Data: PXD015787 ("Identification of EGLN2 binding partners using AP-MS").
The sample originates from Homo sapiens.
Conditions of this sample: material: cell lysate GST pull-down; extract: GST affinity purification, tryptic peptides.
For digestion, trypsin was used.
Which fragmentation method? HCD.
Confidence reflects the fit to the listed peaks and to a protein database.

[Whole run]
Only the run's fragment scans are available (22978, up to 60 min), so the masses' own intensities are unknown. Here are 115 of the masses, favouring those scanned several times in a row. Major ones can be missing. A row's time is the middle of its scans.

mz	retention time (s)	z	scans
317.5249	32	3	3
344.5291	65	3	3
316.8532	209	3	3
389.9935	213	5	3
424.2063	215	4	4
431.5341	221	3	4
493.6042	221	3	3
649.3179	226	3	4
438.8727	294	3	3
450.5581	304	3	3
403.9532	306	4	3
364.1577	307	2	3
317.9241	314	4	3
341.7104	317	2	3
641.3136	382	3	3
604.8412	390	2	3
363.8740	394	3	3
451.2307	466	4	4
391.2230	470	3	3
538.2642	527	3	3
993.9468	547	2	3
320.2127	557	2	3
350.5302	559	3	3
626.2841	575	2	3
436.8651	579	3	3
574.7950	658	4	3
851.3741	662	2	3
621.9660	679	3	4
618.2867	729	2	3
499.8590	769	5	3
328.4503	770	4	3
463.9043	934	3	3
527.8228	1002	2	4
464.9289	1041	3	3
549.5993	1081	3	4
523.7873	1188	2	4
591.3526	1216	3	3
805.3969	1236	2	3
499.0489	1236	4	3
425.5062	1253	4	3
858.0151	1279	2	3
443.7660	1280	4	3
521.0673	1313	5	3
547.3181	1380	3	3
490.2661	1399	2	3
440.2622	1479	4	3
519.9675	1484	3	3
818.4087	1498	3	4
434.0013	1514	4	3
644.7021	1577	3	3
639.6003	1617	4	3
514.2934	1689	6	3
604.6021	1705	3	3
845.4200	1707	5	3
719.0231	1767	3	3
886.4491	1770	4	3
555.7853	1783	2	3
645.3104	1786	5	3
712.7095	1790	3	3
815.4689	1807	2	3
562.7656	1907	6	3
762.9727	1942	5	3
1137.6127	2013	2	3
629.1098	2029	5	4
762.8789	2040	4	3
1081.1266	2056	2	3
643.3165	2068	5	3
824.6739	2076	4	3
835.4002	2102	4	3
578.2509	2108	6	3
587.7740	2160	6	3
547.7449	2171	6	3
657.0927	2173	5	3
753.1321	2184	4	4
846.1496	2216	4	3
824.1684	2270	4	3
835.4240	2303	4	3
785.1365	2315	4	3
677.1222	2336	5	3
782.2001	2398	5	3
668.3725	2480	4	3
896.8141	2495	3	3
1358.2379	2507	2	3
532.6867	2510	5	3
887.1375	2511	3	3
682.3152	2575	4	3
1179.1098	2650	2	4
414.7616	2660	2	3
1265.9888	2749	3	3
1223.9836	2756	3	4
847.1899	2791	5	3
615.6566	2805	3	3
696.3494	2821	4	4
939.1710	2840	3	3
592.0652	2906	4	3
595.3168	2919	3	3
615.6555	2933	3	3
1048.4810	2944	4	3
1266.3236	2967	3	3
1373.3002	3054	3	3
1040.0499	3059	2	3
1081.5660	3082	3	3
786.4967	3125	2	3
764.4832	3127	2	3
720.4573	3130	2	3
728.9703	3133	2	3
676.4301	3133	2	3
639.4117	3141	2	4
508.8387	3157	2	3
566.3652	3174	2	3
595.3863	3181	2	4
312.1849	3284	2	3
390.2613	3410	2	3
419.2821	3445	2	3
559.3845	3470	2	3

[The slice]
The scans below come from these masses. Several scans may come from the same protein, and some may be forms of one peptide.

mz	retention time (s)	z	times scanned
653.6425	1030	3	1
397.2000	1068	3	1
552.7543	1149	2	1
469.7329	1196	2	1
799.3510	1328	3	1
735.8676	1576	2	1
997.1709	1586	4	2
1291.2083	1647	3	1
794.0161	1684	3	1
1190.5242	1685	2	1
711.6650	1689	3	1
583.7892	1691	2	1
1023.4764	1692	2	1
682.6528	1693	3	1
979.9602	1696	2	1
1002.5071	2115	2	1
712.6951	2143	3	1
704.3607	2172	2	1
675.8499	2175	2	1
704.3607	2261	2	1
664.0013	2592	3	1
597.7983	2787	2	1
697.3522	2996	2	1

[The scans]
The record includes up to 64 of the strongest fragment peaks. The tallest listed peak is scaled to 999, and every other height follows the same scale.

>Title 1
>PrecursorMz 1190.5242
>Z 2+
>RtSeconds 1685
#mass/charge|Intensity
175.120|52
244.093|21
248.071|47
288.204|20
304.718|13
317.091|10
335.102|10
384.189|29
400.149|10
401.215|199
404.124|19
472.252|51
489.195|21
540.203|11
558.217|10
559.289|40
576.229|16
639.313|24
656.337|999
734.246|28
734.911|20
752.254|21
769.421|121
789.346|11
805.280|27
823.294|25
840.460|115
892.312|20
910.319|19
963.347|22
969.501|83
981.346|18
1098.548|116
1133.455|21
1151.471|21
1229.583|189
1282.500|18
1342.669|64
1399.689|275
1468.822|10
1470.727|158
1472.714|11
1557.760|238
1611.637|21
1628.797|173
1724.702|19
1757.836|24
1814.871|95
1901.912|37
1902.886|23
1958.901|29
Candidates, best first: {"SC(+57.02)SSGSGEASAGLMEEALPSAPER": "high, 99%"}
Peak annotations:
- y1, 175.120
- b2, 248.071
- b3-H2O, 317.091
- b3, 335.102
- y3-NH3, 384.189
- y3, 401.215
- b4-H2O, 404.124
- y4, 472.252
- y5, 559.289
- y6-NH3, 639.313
- y6, 656.337
- b8-H2O, 734.246
- b8, 752.254
- y7, 769.421
- b9-H2O, 805.280
- b9, 823.294
- y8, 840.460
- b10-H2O, 892.312
- b10, 910.319
- b11-H2O, 963.347
- y9, 969.501
- b11, 981.346
- y10, 1098.548
- b13-H2O, 1133.455
- b13, 1151.471
- y11, 1229.583
- b14, 1282.500
- y12, 1342.669
- y13, 1399.689
- y14, 1470.727
- y15, 1557.760
- b17, 1611.637
- y16, 1628.797
- b18, 1724.702
- y17, 1757.836
- y18, 1814.871
- y19, 1901.912
- y20, 1958.901

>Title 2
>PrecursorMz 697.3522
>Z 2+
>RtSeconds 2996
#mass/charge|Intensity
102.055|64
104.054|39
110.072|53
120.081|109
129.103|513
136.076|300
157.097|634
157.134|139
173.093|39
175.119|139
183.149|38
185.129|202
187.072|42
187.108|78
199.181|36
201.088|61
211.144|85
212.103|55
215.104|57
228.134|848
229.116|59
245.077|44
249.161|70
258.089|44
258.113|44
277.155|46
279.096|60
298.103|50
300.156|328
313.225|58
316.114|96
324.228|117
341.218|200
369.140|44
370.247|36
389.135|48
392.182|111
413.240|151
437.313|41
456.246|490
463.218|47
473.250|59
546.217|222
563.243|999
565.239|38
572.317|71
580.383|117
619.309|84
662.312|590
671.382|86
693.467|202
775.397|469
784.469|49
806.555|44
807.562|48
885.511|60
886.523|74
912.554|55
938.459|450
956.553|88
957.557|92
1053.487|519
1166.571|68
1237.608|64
Candidates, best first: {"(+43.01)-LALDYIVPC(+57.02)MR": "fairly high, 90%"}
Peak annotations:
- imm(M), 104.054
- a1, 129.103
- imm(Y), 136.076
- b1, 157.097
- AL-CO internal, 157.134
- y1, 175.119
- AL internal, 185.129
- b2, 228.134
- LD internal, 229.116
- YI-CO internal, 249.161
- PC(+57.02) internal, 258.089
- YI internal, 277.155
- DY internal, 279.096
- ALD internal, 300.156
- a3, 313.225
- b3, 341.218
- PC(+57.02)M internal, 389.135
- LDY internal, 392.182
- b4, 456.246
- ALDY internal, 463.218
- y4-NH3, 546.217
- y4, 563.243
- b5, 619.309
- y5, 662.312
- y6, 775.397
- y7, 938.459
- y8, 1053.487
- y9, 1166.571
- y10, 1237.608

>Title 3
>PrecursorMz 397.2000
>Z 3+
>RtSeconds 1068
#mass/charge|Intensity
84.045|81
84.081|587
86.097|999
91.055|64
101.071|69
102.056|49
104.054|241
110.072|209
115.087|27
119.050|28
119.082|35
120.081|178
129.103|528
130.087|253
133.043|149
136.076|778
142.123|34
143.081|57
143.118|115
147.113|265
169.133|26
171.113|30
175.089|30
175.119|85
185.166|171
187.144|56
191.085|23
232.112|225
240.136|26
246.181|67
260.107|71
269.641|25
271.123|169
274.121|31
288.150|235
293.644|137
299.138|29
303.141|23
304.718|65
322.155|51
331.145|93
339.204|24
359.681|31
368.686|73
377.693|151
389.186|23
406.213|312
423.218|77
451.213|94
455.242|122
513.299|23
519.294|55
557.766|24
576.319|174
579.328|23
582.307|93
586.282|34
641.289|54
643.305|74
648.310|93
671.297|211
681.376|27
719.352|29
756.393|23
Candidates, best first: {"MRYYGIC(+57.02)VK": "high, 99%"}
Peak annotations:
- imm(K-NH3), 84.081
- imm(L/I), 86.097
- imm(M), 104.054
- y1-H2O, 129.103
- y1-NH3, 130.087
- imm(C(cam)), 133.043
- imm(Y), 136.076
- GI-CO internal, 143.118
- y1, 147.113
- GI internal, 171.113
- C(+57.02)V-CO internal, 232.112
- y2, 246.181
- C(+57.02)V internal, 260.107
- b2-NH3, 271.123
- IC(+57.02) internal, 274.121
- b2, 288.150
- GIC(+57.02) internal, 331.145
- y3-NH3, 389.186
- y3, 406.213
- a3, 423.218
- b3, 451.213
- y4, 519.294
- y5, 576.319
- a5, 643.305
- b5, 671.297

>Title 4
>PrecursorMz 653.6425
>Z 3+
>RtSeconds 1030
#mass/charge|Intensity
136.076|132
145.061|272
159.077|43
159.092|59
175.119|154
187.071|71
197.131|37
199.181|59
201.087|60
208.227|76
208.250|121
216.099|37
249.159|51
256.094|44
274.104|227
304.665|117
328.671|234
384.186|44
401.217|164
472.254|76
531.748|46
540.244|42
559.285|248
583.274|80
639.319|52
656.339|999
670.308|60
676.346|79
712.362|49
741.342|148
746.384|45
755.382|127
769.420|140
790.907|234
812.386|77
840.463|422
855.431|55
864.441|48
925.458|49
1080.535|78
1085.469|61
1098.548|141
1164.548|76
Against scan 1, this peptide measures about 421.13 Da lighter. The peaks in common include scan 1's y1, y3, y4, y5, y6, y7, y8 and y10.
Candidates, best first: {"GSGEASAGLMEEALPSAPER": "fairly high, 90%"}
Peak annotations:
- b2, 145.061
- AS internal, 159.077
- y1, 175.119
- GE internal, 187.071
- EA internal, 201.087
- SAG internal, 216.099
- SGE-H2O internal, 256.094
- SGE internal, 274.104
- y6++, 328.671
- y3-NH3, 384.186
- y3, 401.217
- y4, 472.254
- y5, 559.285
- y6-NH3, 639.319
- y6, 656.339
- y7, 769.420
- y8, 840.463
- y10-H2O, 1080.535
- y10, 1098.548

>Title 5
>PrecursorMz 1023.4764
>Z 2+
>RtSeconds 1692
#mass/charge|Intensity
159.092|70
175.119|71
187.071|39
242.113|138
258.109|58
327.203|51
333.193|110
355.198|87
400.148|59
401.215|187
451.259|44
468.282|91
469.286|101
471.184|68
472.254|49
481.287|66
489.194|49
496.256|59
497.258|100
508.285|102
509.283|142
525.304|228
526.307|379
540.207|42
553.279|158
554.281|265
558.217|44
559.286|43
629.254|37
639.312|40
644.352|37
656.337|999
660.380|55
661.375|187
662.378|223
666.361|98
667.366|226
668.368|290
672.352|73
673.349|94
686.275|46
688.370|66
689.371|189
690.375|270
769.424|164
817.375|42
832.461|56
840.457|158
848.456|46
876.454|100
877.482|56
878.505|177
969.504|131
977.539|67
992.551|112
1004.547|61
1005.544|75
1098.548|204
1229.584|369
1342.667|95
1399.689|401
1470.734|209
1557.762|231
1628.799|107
Relative to scan 4, this peptide measures about 87.03 Da heavier. Recurring here: scan 4's y1, y3, y4, y5, y6, y7, y8 and y10.
Candidates, best first: {"SGSGEASAGLMEEALPSAPER": "high, 99%"}
Peak annotations:
- y1, 175.119
- GE internal, 187.071
- GEA internal, 258.109
- b5-H2O, 400.148
- y3, 401.215
- b6-H2O, 471.184
- y4, 472.254
- b6, 489.194
- b7-H2O, 558.217
- y5, 559.286
- b8-H2O, 629.254
- y6-NH3, 639.312
- y6, 656.337
- b9-H2O, 686.275
- y7, 769.424
- b10, 817.375
- y8, 840.457
- y9, 969.504
- y10, 1098.548
- y11, 1229.584
- y12, 1342.667
- y13, 1399.689
- y14, 1470.734
- y15, 1557.762
- y16, 1628.799

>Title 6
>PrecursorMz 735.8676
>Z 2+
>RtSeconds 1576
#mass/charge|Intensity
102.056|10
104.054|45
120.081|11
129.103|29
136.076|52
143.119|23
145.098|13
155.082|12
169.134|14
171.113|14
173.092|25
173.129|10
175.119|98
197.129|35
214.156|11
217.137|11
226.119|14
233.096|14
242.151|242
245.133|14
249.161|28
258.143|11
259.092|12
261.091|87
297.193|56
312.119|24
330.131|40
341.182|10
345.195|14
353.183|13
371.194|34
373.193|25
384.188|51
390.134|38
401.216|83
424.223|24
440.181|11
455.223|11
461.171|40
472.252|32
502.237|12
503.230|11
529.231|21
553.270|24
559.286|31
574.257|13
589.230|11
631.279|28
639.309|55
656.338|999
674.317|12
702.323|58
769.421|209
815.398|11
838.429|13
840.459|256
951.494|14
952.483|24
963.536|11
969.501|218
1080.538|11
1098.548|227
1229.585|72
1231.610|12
Compared with scan 4, this peptide measures about 488.19 Da lighter. The peaks in common include scan 4's y1, y3, y4, y5, y6, y7, y8 and y10.
Candidates, best first: {"AGLMEEALPSAPER": "high, 99%"}
Peak annotations:
- imm(E), 102.056
- imm(M), 104.054
- GL-CO internal, 143.119
- GL internal, 171.113
- y1, 175.119
- a3, 214.156
- LM-CO internal, 217.137
- ME-CO internal, 233.096
- b3, 242.151
- LM internal, 245.133
- EE internal, 259.092
- ME internal, 261.091
- EEA-H2O internal, 312.119
- EEA internal, 330.131
- a4, 345.195
- PSAP internal, 353.183
- b4, 373.193
- y3-NH3, 384.188
- MEE internal, 390.134
- y3, 401.216
- y4-NH3, 455.223
- MEEA internal, 461.171
- y4, 472.252
- b5, 502.237
- y5, 559.286
- b6, 631.279
- y6-NH3, 639.309
- y6, 656.338
- a7, 674.317
- b7, 702.323
- y7, 769.421
- b8, 815.398
- y8, 840.459
- y9-H2O, 951.494
- y9-NH3, 952.483
- y9, 969.501
- y10-H2O, 1080.538
- y10, 1098.548
- y11, 1229.585

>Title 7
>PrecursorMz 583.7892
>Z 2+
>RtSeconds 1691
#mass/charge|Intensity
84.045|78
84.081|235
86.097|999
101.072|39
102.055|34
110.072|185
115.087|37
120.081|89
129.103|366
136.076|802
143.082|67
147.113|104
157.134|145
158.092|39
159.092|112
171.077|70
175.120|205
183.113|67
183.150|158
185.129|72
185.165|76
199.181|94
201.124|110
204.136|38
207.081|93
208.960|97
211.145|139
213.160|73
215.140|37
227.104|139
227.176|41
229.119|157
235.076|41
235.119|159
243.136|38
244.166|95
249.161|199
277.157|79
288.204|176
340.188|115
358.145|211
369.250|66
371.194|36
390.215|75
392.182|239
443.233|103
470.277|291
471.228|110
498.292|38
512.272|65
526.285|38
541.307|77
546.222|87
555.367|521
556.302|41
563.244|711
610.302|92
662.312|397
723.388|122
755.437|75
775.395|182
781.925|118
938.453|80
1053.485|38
Compared with scan 2, the neutral mass is about 227.13 Da lighter. The peaks in common include scan 2's y1, y4, y5, y6, y7 and y8. Shifted by that mass: scan 2's b4 to 229.119 (b2 here), b5 to 392.182 (b3 here).
Candidates, best first: {"LDYIVPC(+57.02)MR": "high, 99%"}
Peak annotations:
- imm(L/I), 86.097
- imm(Y), 136.076
- y1-NH3, 158.092
- y1, 175.120
- IV-CO internal, 185.165
- a2, 201.124
- IV internal, 213.160
- b2, 229.119
- YI-CO internal, 249.161
- YI internal, 277.157
- b3, 392.182
- y4-NH3, 546.222
- y4, 563.244
- y5, 662.312
- y6, 775.395
- y7, 938.453
- y8, 1053.485

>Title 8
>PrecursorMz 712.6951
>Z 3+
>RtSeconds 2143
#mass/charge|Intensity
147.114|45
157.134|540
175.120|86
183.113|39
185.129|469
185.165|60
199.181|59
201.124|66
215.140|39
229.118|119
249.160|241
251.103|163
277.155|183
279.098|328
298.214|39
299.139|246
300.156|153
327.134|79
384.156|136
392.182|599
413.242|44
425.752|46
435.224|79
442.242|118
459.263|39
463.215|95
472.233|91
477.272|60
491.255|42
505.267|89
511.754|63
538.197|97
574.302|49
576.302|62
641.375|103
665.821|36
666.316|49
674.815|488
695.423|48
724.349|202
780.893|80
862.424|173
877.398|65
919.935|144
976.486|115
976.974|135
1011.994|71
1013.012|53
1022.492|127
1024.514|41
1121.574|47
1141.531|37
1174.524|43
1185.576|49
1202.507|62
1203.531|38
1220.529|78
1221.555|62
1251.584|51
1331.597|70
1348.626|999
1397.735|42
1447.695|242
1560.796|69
Candidates, best first: {"LALDYIVPCM(+15.99)RYYGICVK": "high, 99%"}
Peak annotations:
- y1, 147.114
- a2, 157.134
- b2, 185.129
- LD-CO internal, 201.124
- LD internal, 229.118
- YI-CO internal, 249.160
- DY-CO internal, 251.103
- YI internal, 277.155
- DY internal, 279.098
- b3, 298.214
- YY-CO internal, 299.139
- ALD internal, 300.156
- YY internal, 327.134
- YYG internal, 384.156
- LDY internal, 392.182
- b4, 413.242
- DYIV internal, 491.255
- LDYI internal, 505.267
- b5, 576.302
- y11++, 674.815
- y12++, 724.349
- y13++, 780.893
- y14++, 862.424
- y15++, 919.935
- y16++, 976.486
- y17++, 1011.994
- y10, 1251.584
- y11-NH3, 1331.597
- y11, 1348.626
- y12, 1447.695
- y13, 1560.796

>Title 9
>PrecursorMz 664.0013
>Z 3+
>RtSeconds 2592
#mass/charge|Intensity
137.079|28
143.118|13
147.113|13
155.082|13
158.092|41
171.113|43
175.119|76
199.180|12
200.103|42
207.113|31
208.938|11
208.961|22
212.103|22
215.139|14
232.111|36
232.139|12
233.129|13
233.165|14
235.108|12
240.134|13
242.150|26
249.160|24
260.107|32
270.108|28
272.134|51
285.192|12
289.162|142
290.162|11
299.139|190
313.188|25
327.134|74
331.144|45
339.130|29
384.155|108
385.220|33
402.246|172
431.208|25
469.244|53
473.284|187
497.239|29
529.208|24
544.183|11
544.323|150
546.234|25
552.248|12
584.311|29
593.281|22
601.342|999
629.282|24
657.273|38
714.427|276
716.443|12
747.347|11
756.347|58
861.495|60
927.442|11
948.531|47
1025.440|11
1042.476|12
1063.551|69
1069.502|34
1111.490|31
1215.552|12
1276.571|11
Candidates, best first: {"YYGIC(+57.02)VK(+43.01)DSFLGAALGGR": "fairly high, 90%"}
Peak annotations:
- GI-CO internal, 143.118
- y1-NH3, 158.092
- GI internal, 171.113
- y1, 175.119
- GAA internal, 200.103
- SF-CO internal, 207.113
- C(+57.02)V-CO internal, 232.111
- y2, 232.139
- SF internal, 235.108
- LGA internal, 242.150
- C(+57.02)V internal, 260.107
- y3-NH3, 272.134
- y3, 289.162
- a2, 299.139
- LGAA internal, 313.188
- b2, 327.134
- GIC(+57.02) internal, 331.144
- b3, 384.155
- y4-NH3, 385.220
- y4, 402.246
- C(+57.02)VK(+43.01) internal, 431.208
- a4, 469.244
- y5, 473.284
- b4, 497.239
- y6, 544.323
- C(+57.02)VK(+43.01)D internal, 546.234
- y7-NH3, 584.311
- y7, 601.342
- b5, 657.273
- y8, 714.427
- b6, 756.347
- y9, 861.495
- b7, 927.442
- y10, 948.531
- b8-NH3, 1025.440
- b8, 1042.476
- y11, 1063.551
- b9-H2O, 1111.490
- b10, 1276.571

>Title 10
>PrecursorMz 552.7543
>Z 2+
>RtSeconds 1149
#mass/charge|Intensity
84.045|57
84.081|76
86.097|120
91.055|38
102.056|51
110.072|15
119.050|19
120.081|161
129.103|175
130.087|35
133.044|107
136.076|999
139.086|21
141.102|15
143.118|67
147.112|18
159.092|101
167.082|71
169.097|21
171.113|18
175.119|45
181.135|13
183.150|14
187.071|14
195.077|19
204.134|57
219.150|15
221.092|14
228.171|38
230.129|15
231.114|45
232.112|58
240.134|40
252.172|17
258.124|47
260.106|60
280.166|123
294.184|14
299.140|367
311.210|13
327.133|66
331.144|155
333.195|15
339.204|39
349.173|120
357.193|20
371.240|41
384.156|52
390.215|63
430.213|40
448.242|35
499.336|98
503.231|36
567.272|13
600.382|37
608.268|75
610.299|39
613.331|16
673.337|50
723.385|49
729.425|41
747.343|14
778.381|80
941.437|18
Candidates, best first: {"YYGIC(+57.02)VKDS": "medium, 80%"}
Peak annotations:
- imm(K-NH3), 84.081
- imm(L/I), 86.097
- imm(C(cam)), 133.044
- imm(Y), 136.076
- GI-CO internal, 143.118
- GI internal, 171.113
- YG internal, 221.092
- VK internal, 228.171
- C(+57.02)V-CO internal, 232.112
- C(+57.02)V internal, 260.106
- a2, 299.140
- b2, 327.133
- GIC(+57.02) internal, 331.144
- y3, 349.173
- b3, 384.156
- GIC(+57.02)V internal, 430.213
- y4, 448.242
- C(+57.02)VKD internal, 503.231
- y5, 608.268
- y7, 778.381
- y8, 941.437

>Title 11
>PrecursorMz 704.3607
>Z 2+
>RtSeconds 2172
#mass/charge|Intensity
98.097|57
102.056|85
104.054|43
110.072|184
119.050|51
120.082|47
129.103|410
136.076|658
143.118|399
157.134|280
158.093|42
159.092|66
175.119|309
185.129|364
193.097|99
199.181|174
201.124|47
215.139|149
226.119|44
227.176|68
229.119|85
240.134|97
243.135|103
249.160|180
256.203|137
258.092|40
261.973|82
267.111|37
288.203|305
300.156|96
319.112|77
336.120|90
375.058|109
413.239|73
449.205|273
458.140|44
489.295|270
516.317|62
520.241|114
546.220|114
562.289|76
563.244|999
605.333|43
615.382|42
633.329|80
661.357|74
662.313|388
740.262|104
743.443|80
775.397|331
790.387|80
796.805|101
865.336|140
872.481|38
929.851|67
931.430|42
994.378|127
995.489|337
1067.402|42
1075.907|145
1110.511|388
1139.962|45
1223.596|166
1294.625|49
Candidates, best first: unassigned

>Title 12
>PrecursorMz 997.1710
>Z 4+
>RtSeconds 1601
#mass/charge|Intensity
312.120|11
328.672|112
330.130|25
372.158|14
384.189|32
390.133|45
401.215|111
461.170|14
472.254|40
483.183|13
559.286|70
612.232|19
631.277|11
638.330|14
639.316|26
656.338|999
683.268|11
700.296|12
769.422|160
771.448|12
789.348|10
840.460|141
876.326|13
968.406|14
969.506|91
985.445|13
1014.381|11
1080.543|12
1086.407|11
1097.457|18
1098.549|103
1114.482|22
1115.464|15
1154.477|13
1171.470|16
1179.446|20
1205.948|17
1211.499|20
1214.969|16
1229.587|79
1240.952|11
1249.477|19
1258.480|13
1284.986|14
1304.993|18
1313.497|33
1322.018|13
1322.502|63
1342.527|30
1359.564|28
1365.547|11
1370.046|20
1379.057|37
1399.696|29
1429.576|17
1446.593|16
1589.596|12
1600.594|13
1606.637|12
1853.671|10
Relative to scan 1, this peptide measures about 1605.62 Da heavier. Recurring here: that scan's y5, y6, y7, y8, y9, y10, y11 and y13. Moved by the same mass: scan 1's b2 to 1853.671 (b16 here).
Candidates, best first: {"QENQEAEREGGMSC(+57.02)SC(+57.02)SSGSGEASAGLMEEALPSAPER": "high, 99%"}
Peak annotations:
- EAE-H2O internal, 312.120
- y6++, 328.672
- EAE internal, 330.130
- b3, 372.158
- y3-NH3, 384.189
- MEE internal, 390.133
- y3, 401.215
- MEEA internal, 461.170
- y4, 472.254
- b4-NH3, 483.183
- y5, 559.286
- b5-NH3, 612.232
- y6-H2O, 638.330
- y6-NH3, 639.316
- y6, 656.338
- b6-NH3, 683.268
- b6, 700.296
- y7, 769.422
- y8, 840.460
- b8-NH3, 968.406
- y9, 969.506
- b8, 985.445
- b18++, 1014.381
- y10-H2O, 1080.543
- b20++, 1086.407
- b9-NH3, 1097.457
- y10, 1098.549
- b9, 1114.482
- b10-NH3, 1154.477
- b22++, 1179.446
- b23-H2O++, 1205.948
- b11-NH3, 1211.499
- b23++, 1214.969
- y11, 1229.587
- b24-H2O++, 1249.477
- b24++, 1258.480
- b25-H2O++, 1284.986
- b26-H2O++, 1313.497
- b26++, 1322.502
- b12-NH3, 1342.527
- b12, 1359.564
- b27-H2O++, 1370.046
- b27++, 1379.057
- y13, 1399.696
- b13-NH3, 1429.576
- b13, 1446.593
- b14-NH3, 1589.596
- b31-NH3++, 1600.594
- b14, 1606.637
- b16, 1853.671

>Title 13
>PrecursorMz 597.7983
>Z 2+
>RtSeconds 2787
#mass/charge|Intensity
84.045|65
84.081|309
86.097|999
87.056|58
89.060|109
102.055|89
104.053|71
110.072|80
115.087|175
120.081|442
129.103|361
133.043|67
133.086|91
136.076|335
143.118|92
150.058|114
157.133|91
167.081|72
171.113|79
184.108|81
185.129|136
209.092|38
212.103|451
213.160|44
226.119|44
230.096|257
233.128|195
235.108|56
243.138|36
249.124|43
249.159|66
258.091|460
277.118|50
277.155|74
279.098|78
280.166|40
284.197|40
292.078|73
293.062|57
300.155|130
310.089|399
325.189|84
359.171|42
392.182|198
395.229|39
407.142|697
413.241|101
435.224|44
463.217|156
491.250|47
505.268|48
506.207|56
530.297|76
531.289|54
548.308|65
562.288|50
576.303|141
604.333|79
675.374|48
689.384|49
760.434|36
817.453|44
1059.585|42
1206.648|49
Against scan 8, the neutral mass is about 941.48 Da lighter. The peaks in common include that scan's b2, b4 and b5. Moved by the same mass: scan 8's y11 to 407.142 (y3 here), y12 to 506.207 (y4 here).
Candidates, best first: {"LALDYIVPC(+57.02)M": "high, 98%"}
Peak annotations:
- imm(L/I), 86.097
- imm(M), 104.053
- imm(C(cam)), 133.043
- imm(Y), 136.076
- y1, 150.058
- a2, 157.133
- b2, 185.129
- y2-H2O, 292.078
- ALD internal, 300.155
- y2, 310.089
- LDY internal, 392.182
- b4-H2O, 395.229
- y3, 407.142
- b4, 413.241
- ALDY internal, 463.217
- DYIV internal, 491.250
- LDYI internal, 505.268
- y4, 506.207
- a5, 548.308
- b5, 576.303
- b6, 689.384

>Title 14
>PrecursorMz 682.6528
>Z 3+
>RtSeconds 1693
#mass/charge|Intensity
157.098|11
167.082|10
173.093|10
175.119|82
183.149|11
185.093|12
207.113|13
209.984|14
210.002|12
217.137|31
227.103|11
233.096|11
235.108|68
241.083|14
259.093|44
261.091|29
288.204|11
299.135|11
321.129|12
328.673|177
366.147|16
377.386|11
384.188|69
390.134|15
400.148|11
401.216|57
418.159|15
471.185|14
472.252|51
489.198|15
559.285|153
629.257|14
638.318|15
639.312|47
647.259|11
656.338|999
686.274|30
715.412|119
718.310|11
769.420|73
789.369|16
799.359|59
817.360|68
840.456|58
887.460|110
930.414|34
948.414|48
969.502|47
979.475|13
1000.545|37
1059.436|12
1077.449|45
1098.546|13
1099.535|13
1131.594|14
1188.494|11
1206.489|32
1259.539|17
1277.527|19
The same neutral mass as scan 5, at another charge and at about the same time. Shared peaks include that scan's y3, y4, y5, y6, y7, y8, y9 and y10.
Candidates, best first: {"SGSGEASAGLMEEALPSAPER": "high, 99%"}
Peak annotations:
- PS-CO internal, 157.098
- PS-H2O internal, 167.082
- y1, 175.119
- PS internal, 185.093
- PE internal, 227.103
- ME-CO internal, 233.096
- EE-H2O internal, 241.083
- EE internal, 259.093
- ME internal, 261.091
- y6++, 328.673
- y3-NH3, 384.188
- MEE internal, 390.134
- b5-H2O, 400.148
- y3, 401.216
- b5, 418.159
- b6-H2O, 471.185
- y4, 472.252
- b6, 489.198
- y5, 559.285
- b8-H2O, 629.257
- y6-H2O, 638.318
- y6-NH3, 639.312
- b8, 647.259
- y6, 656.338
- b9-H2O, 686.274
- y7, 769.420
- b10-H2O, 799.359
- b10, 817.360
- y8, 840.456
- b11-H2O, 930.414
- b11, 948.414
- y9, 969.502
- b12-H2O, 1059.436
- b12, 1077.449
- y10, 1098.546
- b13-H2O, 1188.494
- b13, 1206.489
- b14-H2O, 1259.539
- b14, 1277.527

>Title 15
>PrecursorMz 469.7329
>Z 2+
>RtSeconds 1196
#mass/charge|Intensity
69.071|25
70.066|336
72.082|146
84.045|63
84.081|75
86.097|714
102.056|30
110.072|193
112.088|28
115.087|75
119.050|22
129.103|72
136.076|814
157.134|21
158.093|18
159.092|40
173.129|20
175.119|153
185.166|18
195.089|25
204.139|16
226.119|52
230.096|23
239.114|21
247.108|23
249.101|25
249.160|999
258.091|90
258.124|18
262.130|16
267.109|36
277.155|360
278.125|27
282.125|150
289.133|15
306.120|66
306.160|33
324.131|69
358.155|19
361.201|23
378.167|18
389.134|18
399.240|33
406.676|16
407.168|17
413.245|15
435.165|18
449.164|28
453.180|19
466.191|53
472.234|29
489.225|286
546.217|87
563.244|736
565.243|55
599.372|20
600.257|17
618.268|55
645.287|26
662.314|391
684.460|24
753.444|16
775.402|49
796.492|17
Relative to scan 7, the neutral mass is about 228.11 Da lighter. Recurring here: that scan's y1, y4, y5 and y6.
Candidates, best first: {"YIVPC(+57.02)MR": "high, 99%"}
Peak annotations:
- imm(P), 70.066
- imm(V), 72.082
- imm(L/I), 86.097
- imm(R-NH3), 112.088
- imm(Y), 136.076
- y1-NH3, 158.093
- y1, 175.119
- PC(+57.02)-CO internal, 230.096
- a2, 249.160
- PC(+57.02) internal, 258.091
- b2, 277.155
- y4++, 282.125
- y2-NH3, 289.133
- y2, 306.160
- PC(+57.02)M internal, 389.134
- y3-NH3, 449.164
- y3, 466.191
- y4-NH3, 546.217
- y4, 563.244
- y5-NH3, 645.287
- y5, 662.314
- y6, 775.402

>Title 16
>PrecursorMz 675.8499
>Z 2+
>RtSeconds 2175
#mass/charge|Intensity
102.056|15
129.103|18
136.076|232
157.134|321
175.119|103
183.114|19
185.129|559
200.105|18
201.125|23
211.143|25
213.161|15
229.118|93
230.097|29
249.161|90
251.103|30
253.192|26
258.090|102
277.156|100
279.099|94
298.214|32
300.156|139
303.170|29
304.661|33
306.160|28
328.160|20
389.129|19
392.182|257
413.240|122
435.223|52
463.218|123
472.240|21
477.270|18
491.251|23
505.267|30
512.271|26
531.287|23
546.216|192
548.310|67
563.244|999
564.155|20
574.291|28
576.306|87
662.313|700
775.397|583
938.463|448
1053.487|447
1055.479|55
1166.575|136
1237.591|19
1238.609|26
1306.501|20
Relative to scan 2, this peptide measures about 43.00 Da lighter. Shared peaks include that scan's y1, y4, y5, y6, y7, y8 and y9. Moved by the same mass: scan 2's b2 to 185.129, b3 to 298.214, b4 to 413.240, b5 to 576.306.
Candidates, best first: {"LALDYIVPC(+57.02)MR": "high, 99%"}
Peak annotations:
- imm(Y), 136.076
- a2, 157.134
- y1, 175.119
- b2, 185.129
- LD-CO internal, 201.125
- IV internal, 213.161
- LD internal, 229.118
- PC(+57.02)-CO internal, 230.097
- YI-CO internal, 249.161
- DY-CO internal, 251.103
- PC(+57.02) internal, 258.090
- YI internal, 277.156
- DY internal, 279.099
- b3, 298.214
- ALD internal, 300.156
- y2, 306.160
- PC(+57.02)M internal, 389.129
- LDY internal, 392.182
- b4, 413.240
- ALDY internal, 463.218
- DYIV internal, 491.251
- LDYI internal, 505.267
- y4-NH3, 546.216
- a5, 548.310
- y4, 563.244
- b5, 576.306
- y5, 662.313
- y6, 775.397
- y7, 938.463
- y8, 1053.487
- y9, 1166.575

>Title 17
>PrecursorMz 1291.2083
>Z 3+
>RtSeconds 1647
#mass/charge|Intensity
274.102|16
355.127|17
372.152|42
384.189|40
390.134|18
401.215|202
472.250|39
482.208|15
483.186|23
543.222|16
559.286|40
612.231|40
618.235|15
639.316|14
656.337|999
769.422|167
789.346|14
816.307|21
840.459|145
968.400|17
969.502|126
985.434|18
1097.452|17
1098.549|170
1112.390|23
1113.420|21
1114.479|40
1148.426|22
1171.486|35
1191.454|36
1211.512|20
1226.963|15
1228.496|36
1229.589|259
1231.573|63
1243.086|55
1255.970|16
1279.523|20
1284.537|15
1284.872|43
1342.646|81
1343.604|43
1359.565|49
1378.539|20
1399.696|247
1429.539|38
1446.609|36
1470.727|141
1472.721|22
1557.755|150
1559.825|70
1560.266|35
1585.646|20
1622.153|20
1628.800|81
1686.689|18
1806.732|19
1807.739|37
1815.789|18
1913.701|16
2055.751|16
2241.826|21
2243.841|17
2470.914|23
Compared with scan 12, this peptide measures about 114.05 Da lighter. The peaks in common include that scan's y5, y6, y7, y8, y9, y10, y11 and y13.
Candidates, best first: {"QENQEAEREGGMSCSCSSGSGEASAGLMEEALPSAPER": "high, 99%"}
Peak annotations:
- SGE internal, 274.102
- b3-NH3, 355.127
- b3, 372.152
- y3-NH3, 384.189
- MEE internal, 390.134
- y3, 401.215
- y4, 472.250
- b4-H2O, 482.208
- b4-NH3, 483.186
- y5, 559.286
- b5-NH3, 612.231
- y6-NH3, 639.316
- y6, 656.337
- y7, 769.422
- y8, 840.459
- b8-NH3, 968.400
- y9, 969.502
- b8, 985.434
- b9-NH3, 1097.452
- y10, 1098.549
- b22-H2O++, 1113.420
- b9, 1114.479
- b10, 1171.486
- b11-NH3, 1211.512
- b11, 1228.496
- y11, 1229.589
- y12, 1342.646
- b12, 1359.565
- b28-H2O++, 1378.539
- y13, 1399.696
- b13-NH3, 1429.539
- b13, 1446.609
- y14, 1470.727
- y15, 1557.755
- y16, 1628.800
- y34++, 1686.689
- y36++, 1807.739
- b18, 1913.701
- b22, 2243.841

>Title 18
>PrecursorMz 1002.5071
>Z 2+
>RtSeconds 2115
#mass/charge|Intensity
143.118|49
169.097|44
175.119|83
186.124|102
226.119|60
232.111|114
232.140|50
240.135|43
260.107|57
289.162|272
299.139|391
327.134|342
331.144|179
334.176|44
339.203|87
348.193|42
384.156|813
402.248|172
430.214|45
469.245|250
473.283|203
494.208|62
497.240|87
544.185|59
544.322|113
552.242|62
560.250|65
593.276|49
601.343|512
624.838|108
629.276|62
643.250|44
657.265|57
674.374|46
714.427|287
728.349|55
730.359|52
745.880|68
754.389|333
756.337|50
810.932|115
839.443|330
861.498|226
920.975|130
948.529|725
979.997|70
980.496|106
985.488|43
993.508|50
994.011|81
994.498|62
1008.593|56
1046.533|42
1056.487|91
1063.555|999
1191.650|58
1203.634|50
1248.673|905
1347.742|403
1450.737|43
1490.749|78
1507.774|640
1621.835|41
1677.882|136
Compared with scan 9, this peptide measures about 14.02 Da heavier. The peaks in common include that scan's y4, y5, y6, y7, y8, y9, y10 and y11. Moved by the same mass: scan 9's b8 to 1056.487.
Candidates, best first: {"YYGIC(+57.02)VK(+57.02)DSFLGAALGGR": "fairly high, 90%"}
Peak annotations:
- y1, 175.119
- C(+57.02)V-CO internal, 232.111
- y2, 232.140
- C(+57.02)V internal, 260.107
- y3, 289.162
- a2, 299.139
- b2, 327.134
- GIC(+57.02) internal, 331.144
- YGI internal, 334.176
- SFL internal, 348.193
- b3, 384.156
- y4, 402.248
- GIC(+57.02)V internal, 430.214
- a4, 469.245
- y5, 473.283
- YGIC(+57.02) internal, 494.208
- b4, 497.240
- y6, 544.322
- C(+57.02)VK(+57.02)D internal, 560.250
- y7, 601.343
- y12++, 624.838
- a5, 629.276
- b5, 657.265
- y13++, 674.374
- y8, 714.427
- a6, 728.349
- y14-NH3++, 745.880
- y14++, 754.389
- b6, 756.337
- y15++, 810.932
- y16++, 839.443
- y9, 861.498
- y17++, 920.975
- y10, 948.529
- prec-H2O++, 993.508
- prec-H2O++ M+1, 994.011
- y11-NH3, 1046.533
- b8, 1056.487
- y11, 1063.555
- y12, 1248.673
- y13, 1347.742
- y14-NH3, 1490.749
- y14, 1507.774
- y16, 1677.882

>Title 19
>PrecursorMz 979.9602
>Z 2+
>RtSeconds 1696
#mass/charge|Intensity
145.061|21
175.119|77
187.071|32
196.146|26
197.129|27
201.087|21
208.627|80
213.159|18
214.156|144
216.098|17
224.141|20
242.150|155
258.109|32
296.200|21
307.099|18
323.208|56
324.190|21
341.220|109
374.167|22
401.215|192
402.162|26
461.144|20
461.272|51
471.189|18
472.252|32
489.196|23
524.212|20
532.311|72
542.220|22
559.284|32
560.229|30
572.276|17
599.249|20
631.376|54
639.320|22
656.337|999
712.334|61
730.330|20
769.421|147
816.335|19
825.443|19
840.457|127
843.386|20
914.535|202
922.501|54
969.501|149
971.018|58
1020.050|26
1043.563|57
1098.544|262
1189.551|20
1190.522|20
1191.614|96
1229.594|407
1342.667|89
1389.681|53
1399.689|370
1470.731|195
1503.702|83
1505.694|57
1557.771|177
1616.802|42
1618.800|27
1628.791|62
Same neutral mass as scan 4, at another charge, but 11 min later. Recurring here: that scan's y1, y3, y4, y5, y6, y7, y8 and y10.
Candidates, best first: {"GSGEASAGLMEEALPSAPER": "high, 99%"}
Peak annotations:
- b2, 145.061
- y1, 175.119
- GE internal, 187.071
- EA internal, 201.087
- SAG internal, 216.098
- AGL internal, 242.150
- GEA internal, 258.109
- a5, 374.167
- y3, 401.215
- b5, 402.162
- b6-H2O, 471.189
- y4, 472.252
- b6, 489.196
- b7-H2O, 542.220
- y5, 559.284
- b7, 560.229
- b8-H2O, 599.249
- y6, 656.337
- y7, 769.421
- y8, 840.457
- y9, 969.501
- y10, 1098.544
- y11, 1229.594
- y12, 1342.667
- y13, 1399.689
- y14, 1470.731
- y15, 1557.771
- y16, 1628.791

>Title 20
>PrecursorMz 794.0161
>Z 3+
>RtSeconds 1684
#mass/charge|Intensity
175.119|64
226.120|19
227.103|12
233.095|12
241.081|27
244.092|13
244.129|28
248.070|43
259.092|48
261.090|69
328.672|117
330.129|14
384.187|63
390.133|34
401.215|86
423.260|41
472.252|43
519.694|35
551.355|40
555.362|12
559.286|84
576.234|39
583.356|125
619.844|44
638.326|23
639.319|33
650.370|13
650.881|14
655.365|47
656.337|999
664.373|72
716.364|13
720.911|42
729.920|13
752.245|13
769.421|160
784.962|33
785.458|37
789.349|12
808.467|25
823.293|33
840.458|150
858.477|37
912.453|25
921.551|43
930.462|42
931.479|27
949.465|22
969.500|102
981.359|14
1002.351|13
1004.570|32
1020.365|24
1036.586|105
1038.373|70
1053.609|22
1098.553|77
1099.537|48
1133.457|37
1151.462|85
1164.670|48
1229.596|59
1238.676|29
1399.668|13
Same neutral mass as scan 1, at another charge and at about the same time. The peaks in common include that scan's y4, y5, y6, y7, y8, y9, y10 and y11.
Candidates, best first: {"SC(+57.02)SSGSGEASAGLMEEALPSAPER": "high, 99%"}
Peak annotations:
- y1, 175.119
- PE internal, 227.103
- ME-CO internal, 233.095
- EE-H2O internal, 241.081
- b2, 248.070
- EE internal, 259.092
- ME internal, 261.090
- y6++, 328.672
- EEA internal, 330.129
- y3-NH3, 384.187
- MEE internal, 390.133
- y3, 401.215
- y4, 472.252
- y5, 559.286
- y6-H2O, 638.326
- y6, 656.337
- b8, 752.245
- y7, 769.421
- b9, 823.293
- y8, 840.458
- y9, 969.500
- b11, 981.359
- b12-H2O, 1020.365
- b12, 1038.373
- y10, 1098.553
- b13-H2O, 1133.457
- b13, 1151.462
- y11, 1229.596

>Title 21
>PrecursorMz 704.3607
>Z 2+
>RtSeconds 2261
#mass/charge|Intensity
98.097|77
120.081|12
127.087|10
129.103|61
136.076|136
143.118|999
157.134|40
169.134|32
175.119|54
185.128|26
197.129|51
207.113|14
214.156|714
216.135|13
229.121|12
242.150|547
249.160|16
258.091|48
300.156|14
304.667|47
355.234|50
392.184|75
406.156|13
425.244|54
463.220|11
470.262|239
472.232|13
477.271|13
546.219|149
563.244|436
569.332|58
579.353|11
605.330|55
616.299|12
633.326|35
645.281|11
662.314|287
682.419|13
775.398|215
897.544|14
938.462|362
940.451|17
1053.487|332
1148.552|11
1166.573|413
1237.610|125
Against scan 16, this peptide measures about 57.02 Da heavier. Shared peaks include that scan's y1, y4, y5, y6, y7, y8 and y9. Moved by the same mass: that scan's b2 to 242.150, b3 to 355.234, b4 to 470.262, b5 to 633.326.
Candidates, best first: {"(+57.02)-LALDYIVPC(+57.02)MR": "medium, 80%"}
Peak annotations:
- imm(Y), 136.076
- a1, 143.118
- AL-CO internal, 157.134
- VP-CO internal, 169.134
- y1, 175.119
- AL internal, 185.128
- VP internal, 197.129
- a2, 214.156
- LD internal, 229.121
- b2, 242.150
- PC(+57.02) internal, 258.091
- ALD internal, 300.156
- b3, 355.234
- LDY internal, 392.184
- ALDY internal, 463.220
- b4, 470.262
- y4-NH3, 546.219
- y4, 563.244
- a5, 605.330
- b5, 633.326
- y5-NH3, 645.281
- y5, 662.314
- y6, 775.398
- y7, 938.462
- y8, 1053.487
- y9-H2O, 1148.552
- y9, 1166.573
- y10, 1237.610

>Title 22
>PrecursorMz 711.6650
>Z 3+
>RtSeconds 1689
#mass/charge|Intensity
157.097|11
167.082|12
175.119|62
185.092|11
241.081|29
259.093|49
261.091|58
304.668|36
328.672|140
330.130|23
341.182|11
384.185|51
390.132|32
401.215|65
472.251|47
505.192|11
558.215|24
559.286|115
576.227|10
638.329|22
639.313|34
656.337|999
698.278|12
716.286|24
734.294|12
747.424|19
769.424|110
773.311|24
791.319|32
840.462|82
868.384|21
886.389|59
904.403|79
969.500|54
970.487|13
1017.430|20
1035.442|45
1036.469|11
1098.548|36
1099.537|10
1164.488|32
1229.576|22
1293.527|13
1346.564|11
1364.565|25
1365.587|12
Against scan 5, this peptide measures about 87.03 Da heavier. The peaks in common include that scan's y4, y5, y6, y7, y8, y9, y10 and y11. Shifted by that mass: scan 5's b6 to 576.227 (b7 here), b10 to 904.403 (b11 here).
Candidates, best first: {"SSGSGEASAGLMEEALPSAPER": "high, 99%"}
Peak annotations:
- PS-CO internal, 157.097
- PS-H2O internal, 167.082
- y1, 175.119
- PS internal, 185.092
- EE-H2O internal, 241.081
- EE internal, 259.093
- ME internal, 261.091
- y6++, 328.672
- EEA internal, 330.130
- y3-NH3, 384.185
- MEE internal, 390.132
- y3, 401.215
- y4, 472.251
- b6, 505.192
- b7-H2O, 558.215
- y5, 559.286
- b7, 576.227
- y6-H2O, 638.329
- y6-NH3, 639.313
- y6, 656.337
- b9-H2O, 716.286
- b9, 734.294
- y7, 769.424
- b10-H2O, 773.311
- b10, 791.319
- y8, 840.462
- b11-H2O, 886.389
- b11, 904.403
- y9, 969.500
- b12-H2O, 1017.430
- b12, 1035.442
- y10, 1098.548
- b13, 1164.488
- y11, 1229.576
- b14, 1293.527
- b15-H2O, 1346.564
- b15, 1364.565

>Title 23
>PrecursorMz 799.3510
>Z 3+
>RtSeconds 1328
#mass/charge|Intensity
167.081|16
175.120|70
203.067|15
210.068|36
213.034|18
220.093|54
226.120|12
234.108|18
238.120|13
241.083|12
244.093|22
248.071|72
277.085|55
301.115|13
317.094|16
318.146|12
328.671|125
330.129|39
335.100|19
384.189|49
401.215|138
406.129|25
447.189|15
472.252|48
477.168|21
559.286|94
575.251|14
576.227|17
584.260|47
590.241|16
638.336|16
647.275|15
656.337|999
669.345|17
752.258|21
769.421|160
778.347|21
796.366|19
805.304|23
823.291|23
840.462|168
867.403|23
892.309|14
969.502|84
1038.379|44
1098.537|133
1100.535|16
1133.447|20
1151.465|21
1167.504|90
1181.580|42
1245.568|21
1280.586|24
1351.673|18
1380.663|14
Compared with scan 1, the neutral mass is about 16.00 Da heavier. Shared peaks include that scan's y3, y4, y5, y6, y7, y8, y9 and y10. Moved by the same mass: that scan's y11 to 1245.568.
Candidates, best first: {"SC(+57.02)SSGSGEASAGLM(+15.99)EEALPSAPER": "high, 99%"}
Peak annotations:
- y1, 175.120
- b2, 248.071
- M(+15.99)E internal, 277.085
- b3-H2O, 317.094
- y6++, 328.671
- EEA internal, 330.129
- b3, 335.100
- y3-NH3, 384.189
- y3, 401.215
- M(+15.99)EE internal, 406.129
- GLM(+15.99)E internal, 447.189
- y4, 472.252
- M(+15.99)EEA internal, 477.168
- y5, 559.286
- y6-H2O, 638.336
- y6, 656.337
- b8, 752.258
- y7, 769.421
- b9, 823.291
- y8, 840.462
- b10-H2O, 892.309
- y9, 969.502
- b12, 1038.379
- y10, 1098.537
- b13-H2O, 1133.447
- b13, 1151.465
- y11-CH4SO, 1181.580
- y11, 1245.568

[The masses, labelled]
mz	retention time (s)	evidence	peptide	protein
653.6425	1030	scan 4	GSGEASAGLMEEALPSAPER	EGLN2
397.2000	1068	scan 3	MRYYGIC(+57.02)VK	EGLN2
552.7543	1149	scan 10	YYGIC(+57.02)VKDS (uncertain)	EGLN2, if the peptide is right
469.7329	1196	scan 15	YIVPC(+57.02)MR	EGLN2
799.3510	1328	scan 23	SC(+57.02)SSGSGEASAGLM(+15.99)EEALPSAPER	EGLN2
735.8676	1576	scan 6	AGLMEEALPSAPER	EGLN2
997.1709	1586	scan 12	QENQEAEREGGMSC(+57.02)SC(+57.02)SSGSGEASAGLMEEALPSAPER	EGLN2
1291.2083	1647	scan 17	QENQEAEREGGMSCSCSSGSGEASAGLMEEALPSAPER	EGLN2
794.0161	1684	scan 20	SC(+57.02)SSGSGEASAGLMEEALPSAPER	EGLN2
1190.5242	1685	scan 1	SC(+57.02)SSGSGEASAGLMEEALPSAPER	EGLN2
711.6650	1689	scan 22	SSGSGEASAGLMEEALPSAPER	EGLN2
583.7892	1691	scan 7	LDYIVPC(+57.02)MR	EGLN2
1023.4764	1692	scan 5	SGSGEASAGLMEEALPSAPER	EGLN2
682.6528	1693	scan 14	SGSGEASAGLMEEALPSAPER	EGLN2
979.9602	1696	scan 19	GSGEASAGLMEEALPSAPER	EGLN2
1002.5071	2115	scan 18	YYGIC(+57.02)VK(+57.02)DSFLGAALGGR	EGLN2
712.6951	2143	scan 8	LALDYIVPCM(+15.99)RYYGICVK	EGLN2
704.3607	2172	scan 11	unknown	-
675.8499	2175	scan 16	LALDYIVPC(+57.02)MR	EGLN2
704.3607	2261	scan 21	(+57.02)-LALDYIVPC(+57.02)MR (uncertain)	EGLN2, if the peptide is right
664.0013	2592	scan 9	YYGIC(+57.02)VK(+43.01)DSFLGAALGGR	EGLN2
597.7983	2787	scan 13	LALDYIVPC(+57.02)M	EGLN2
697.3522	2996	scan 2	(+43.01)-LALDYIVPC(+57.02)MR	EGLN2

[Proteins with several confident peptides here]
- Scans 1, 2, 3, 4, 5, 6, 7, 8, 9, 12, 13, 14, 15, 16, 17, 18, 19, 20, 22 and 23: 13 peptides of Prolyl hydroxylase EGLN2 (EGLN2, Q96KS0). These scans cover residues 139-205 of its 407 residues. Scans 10 and 21 may belong here too.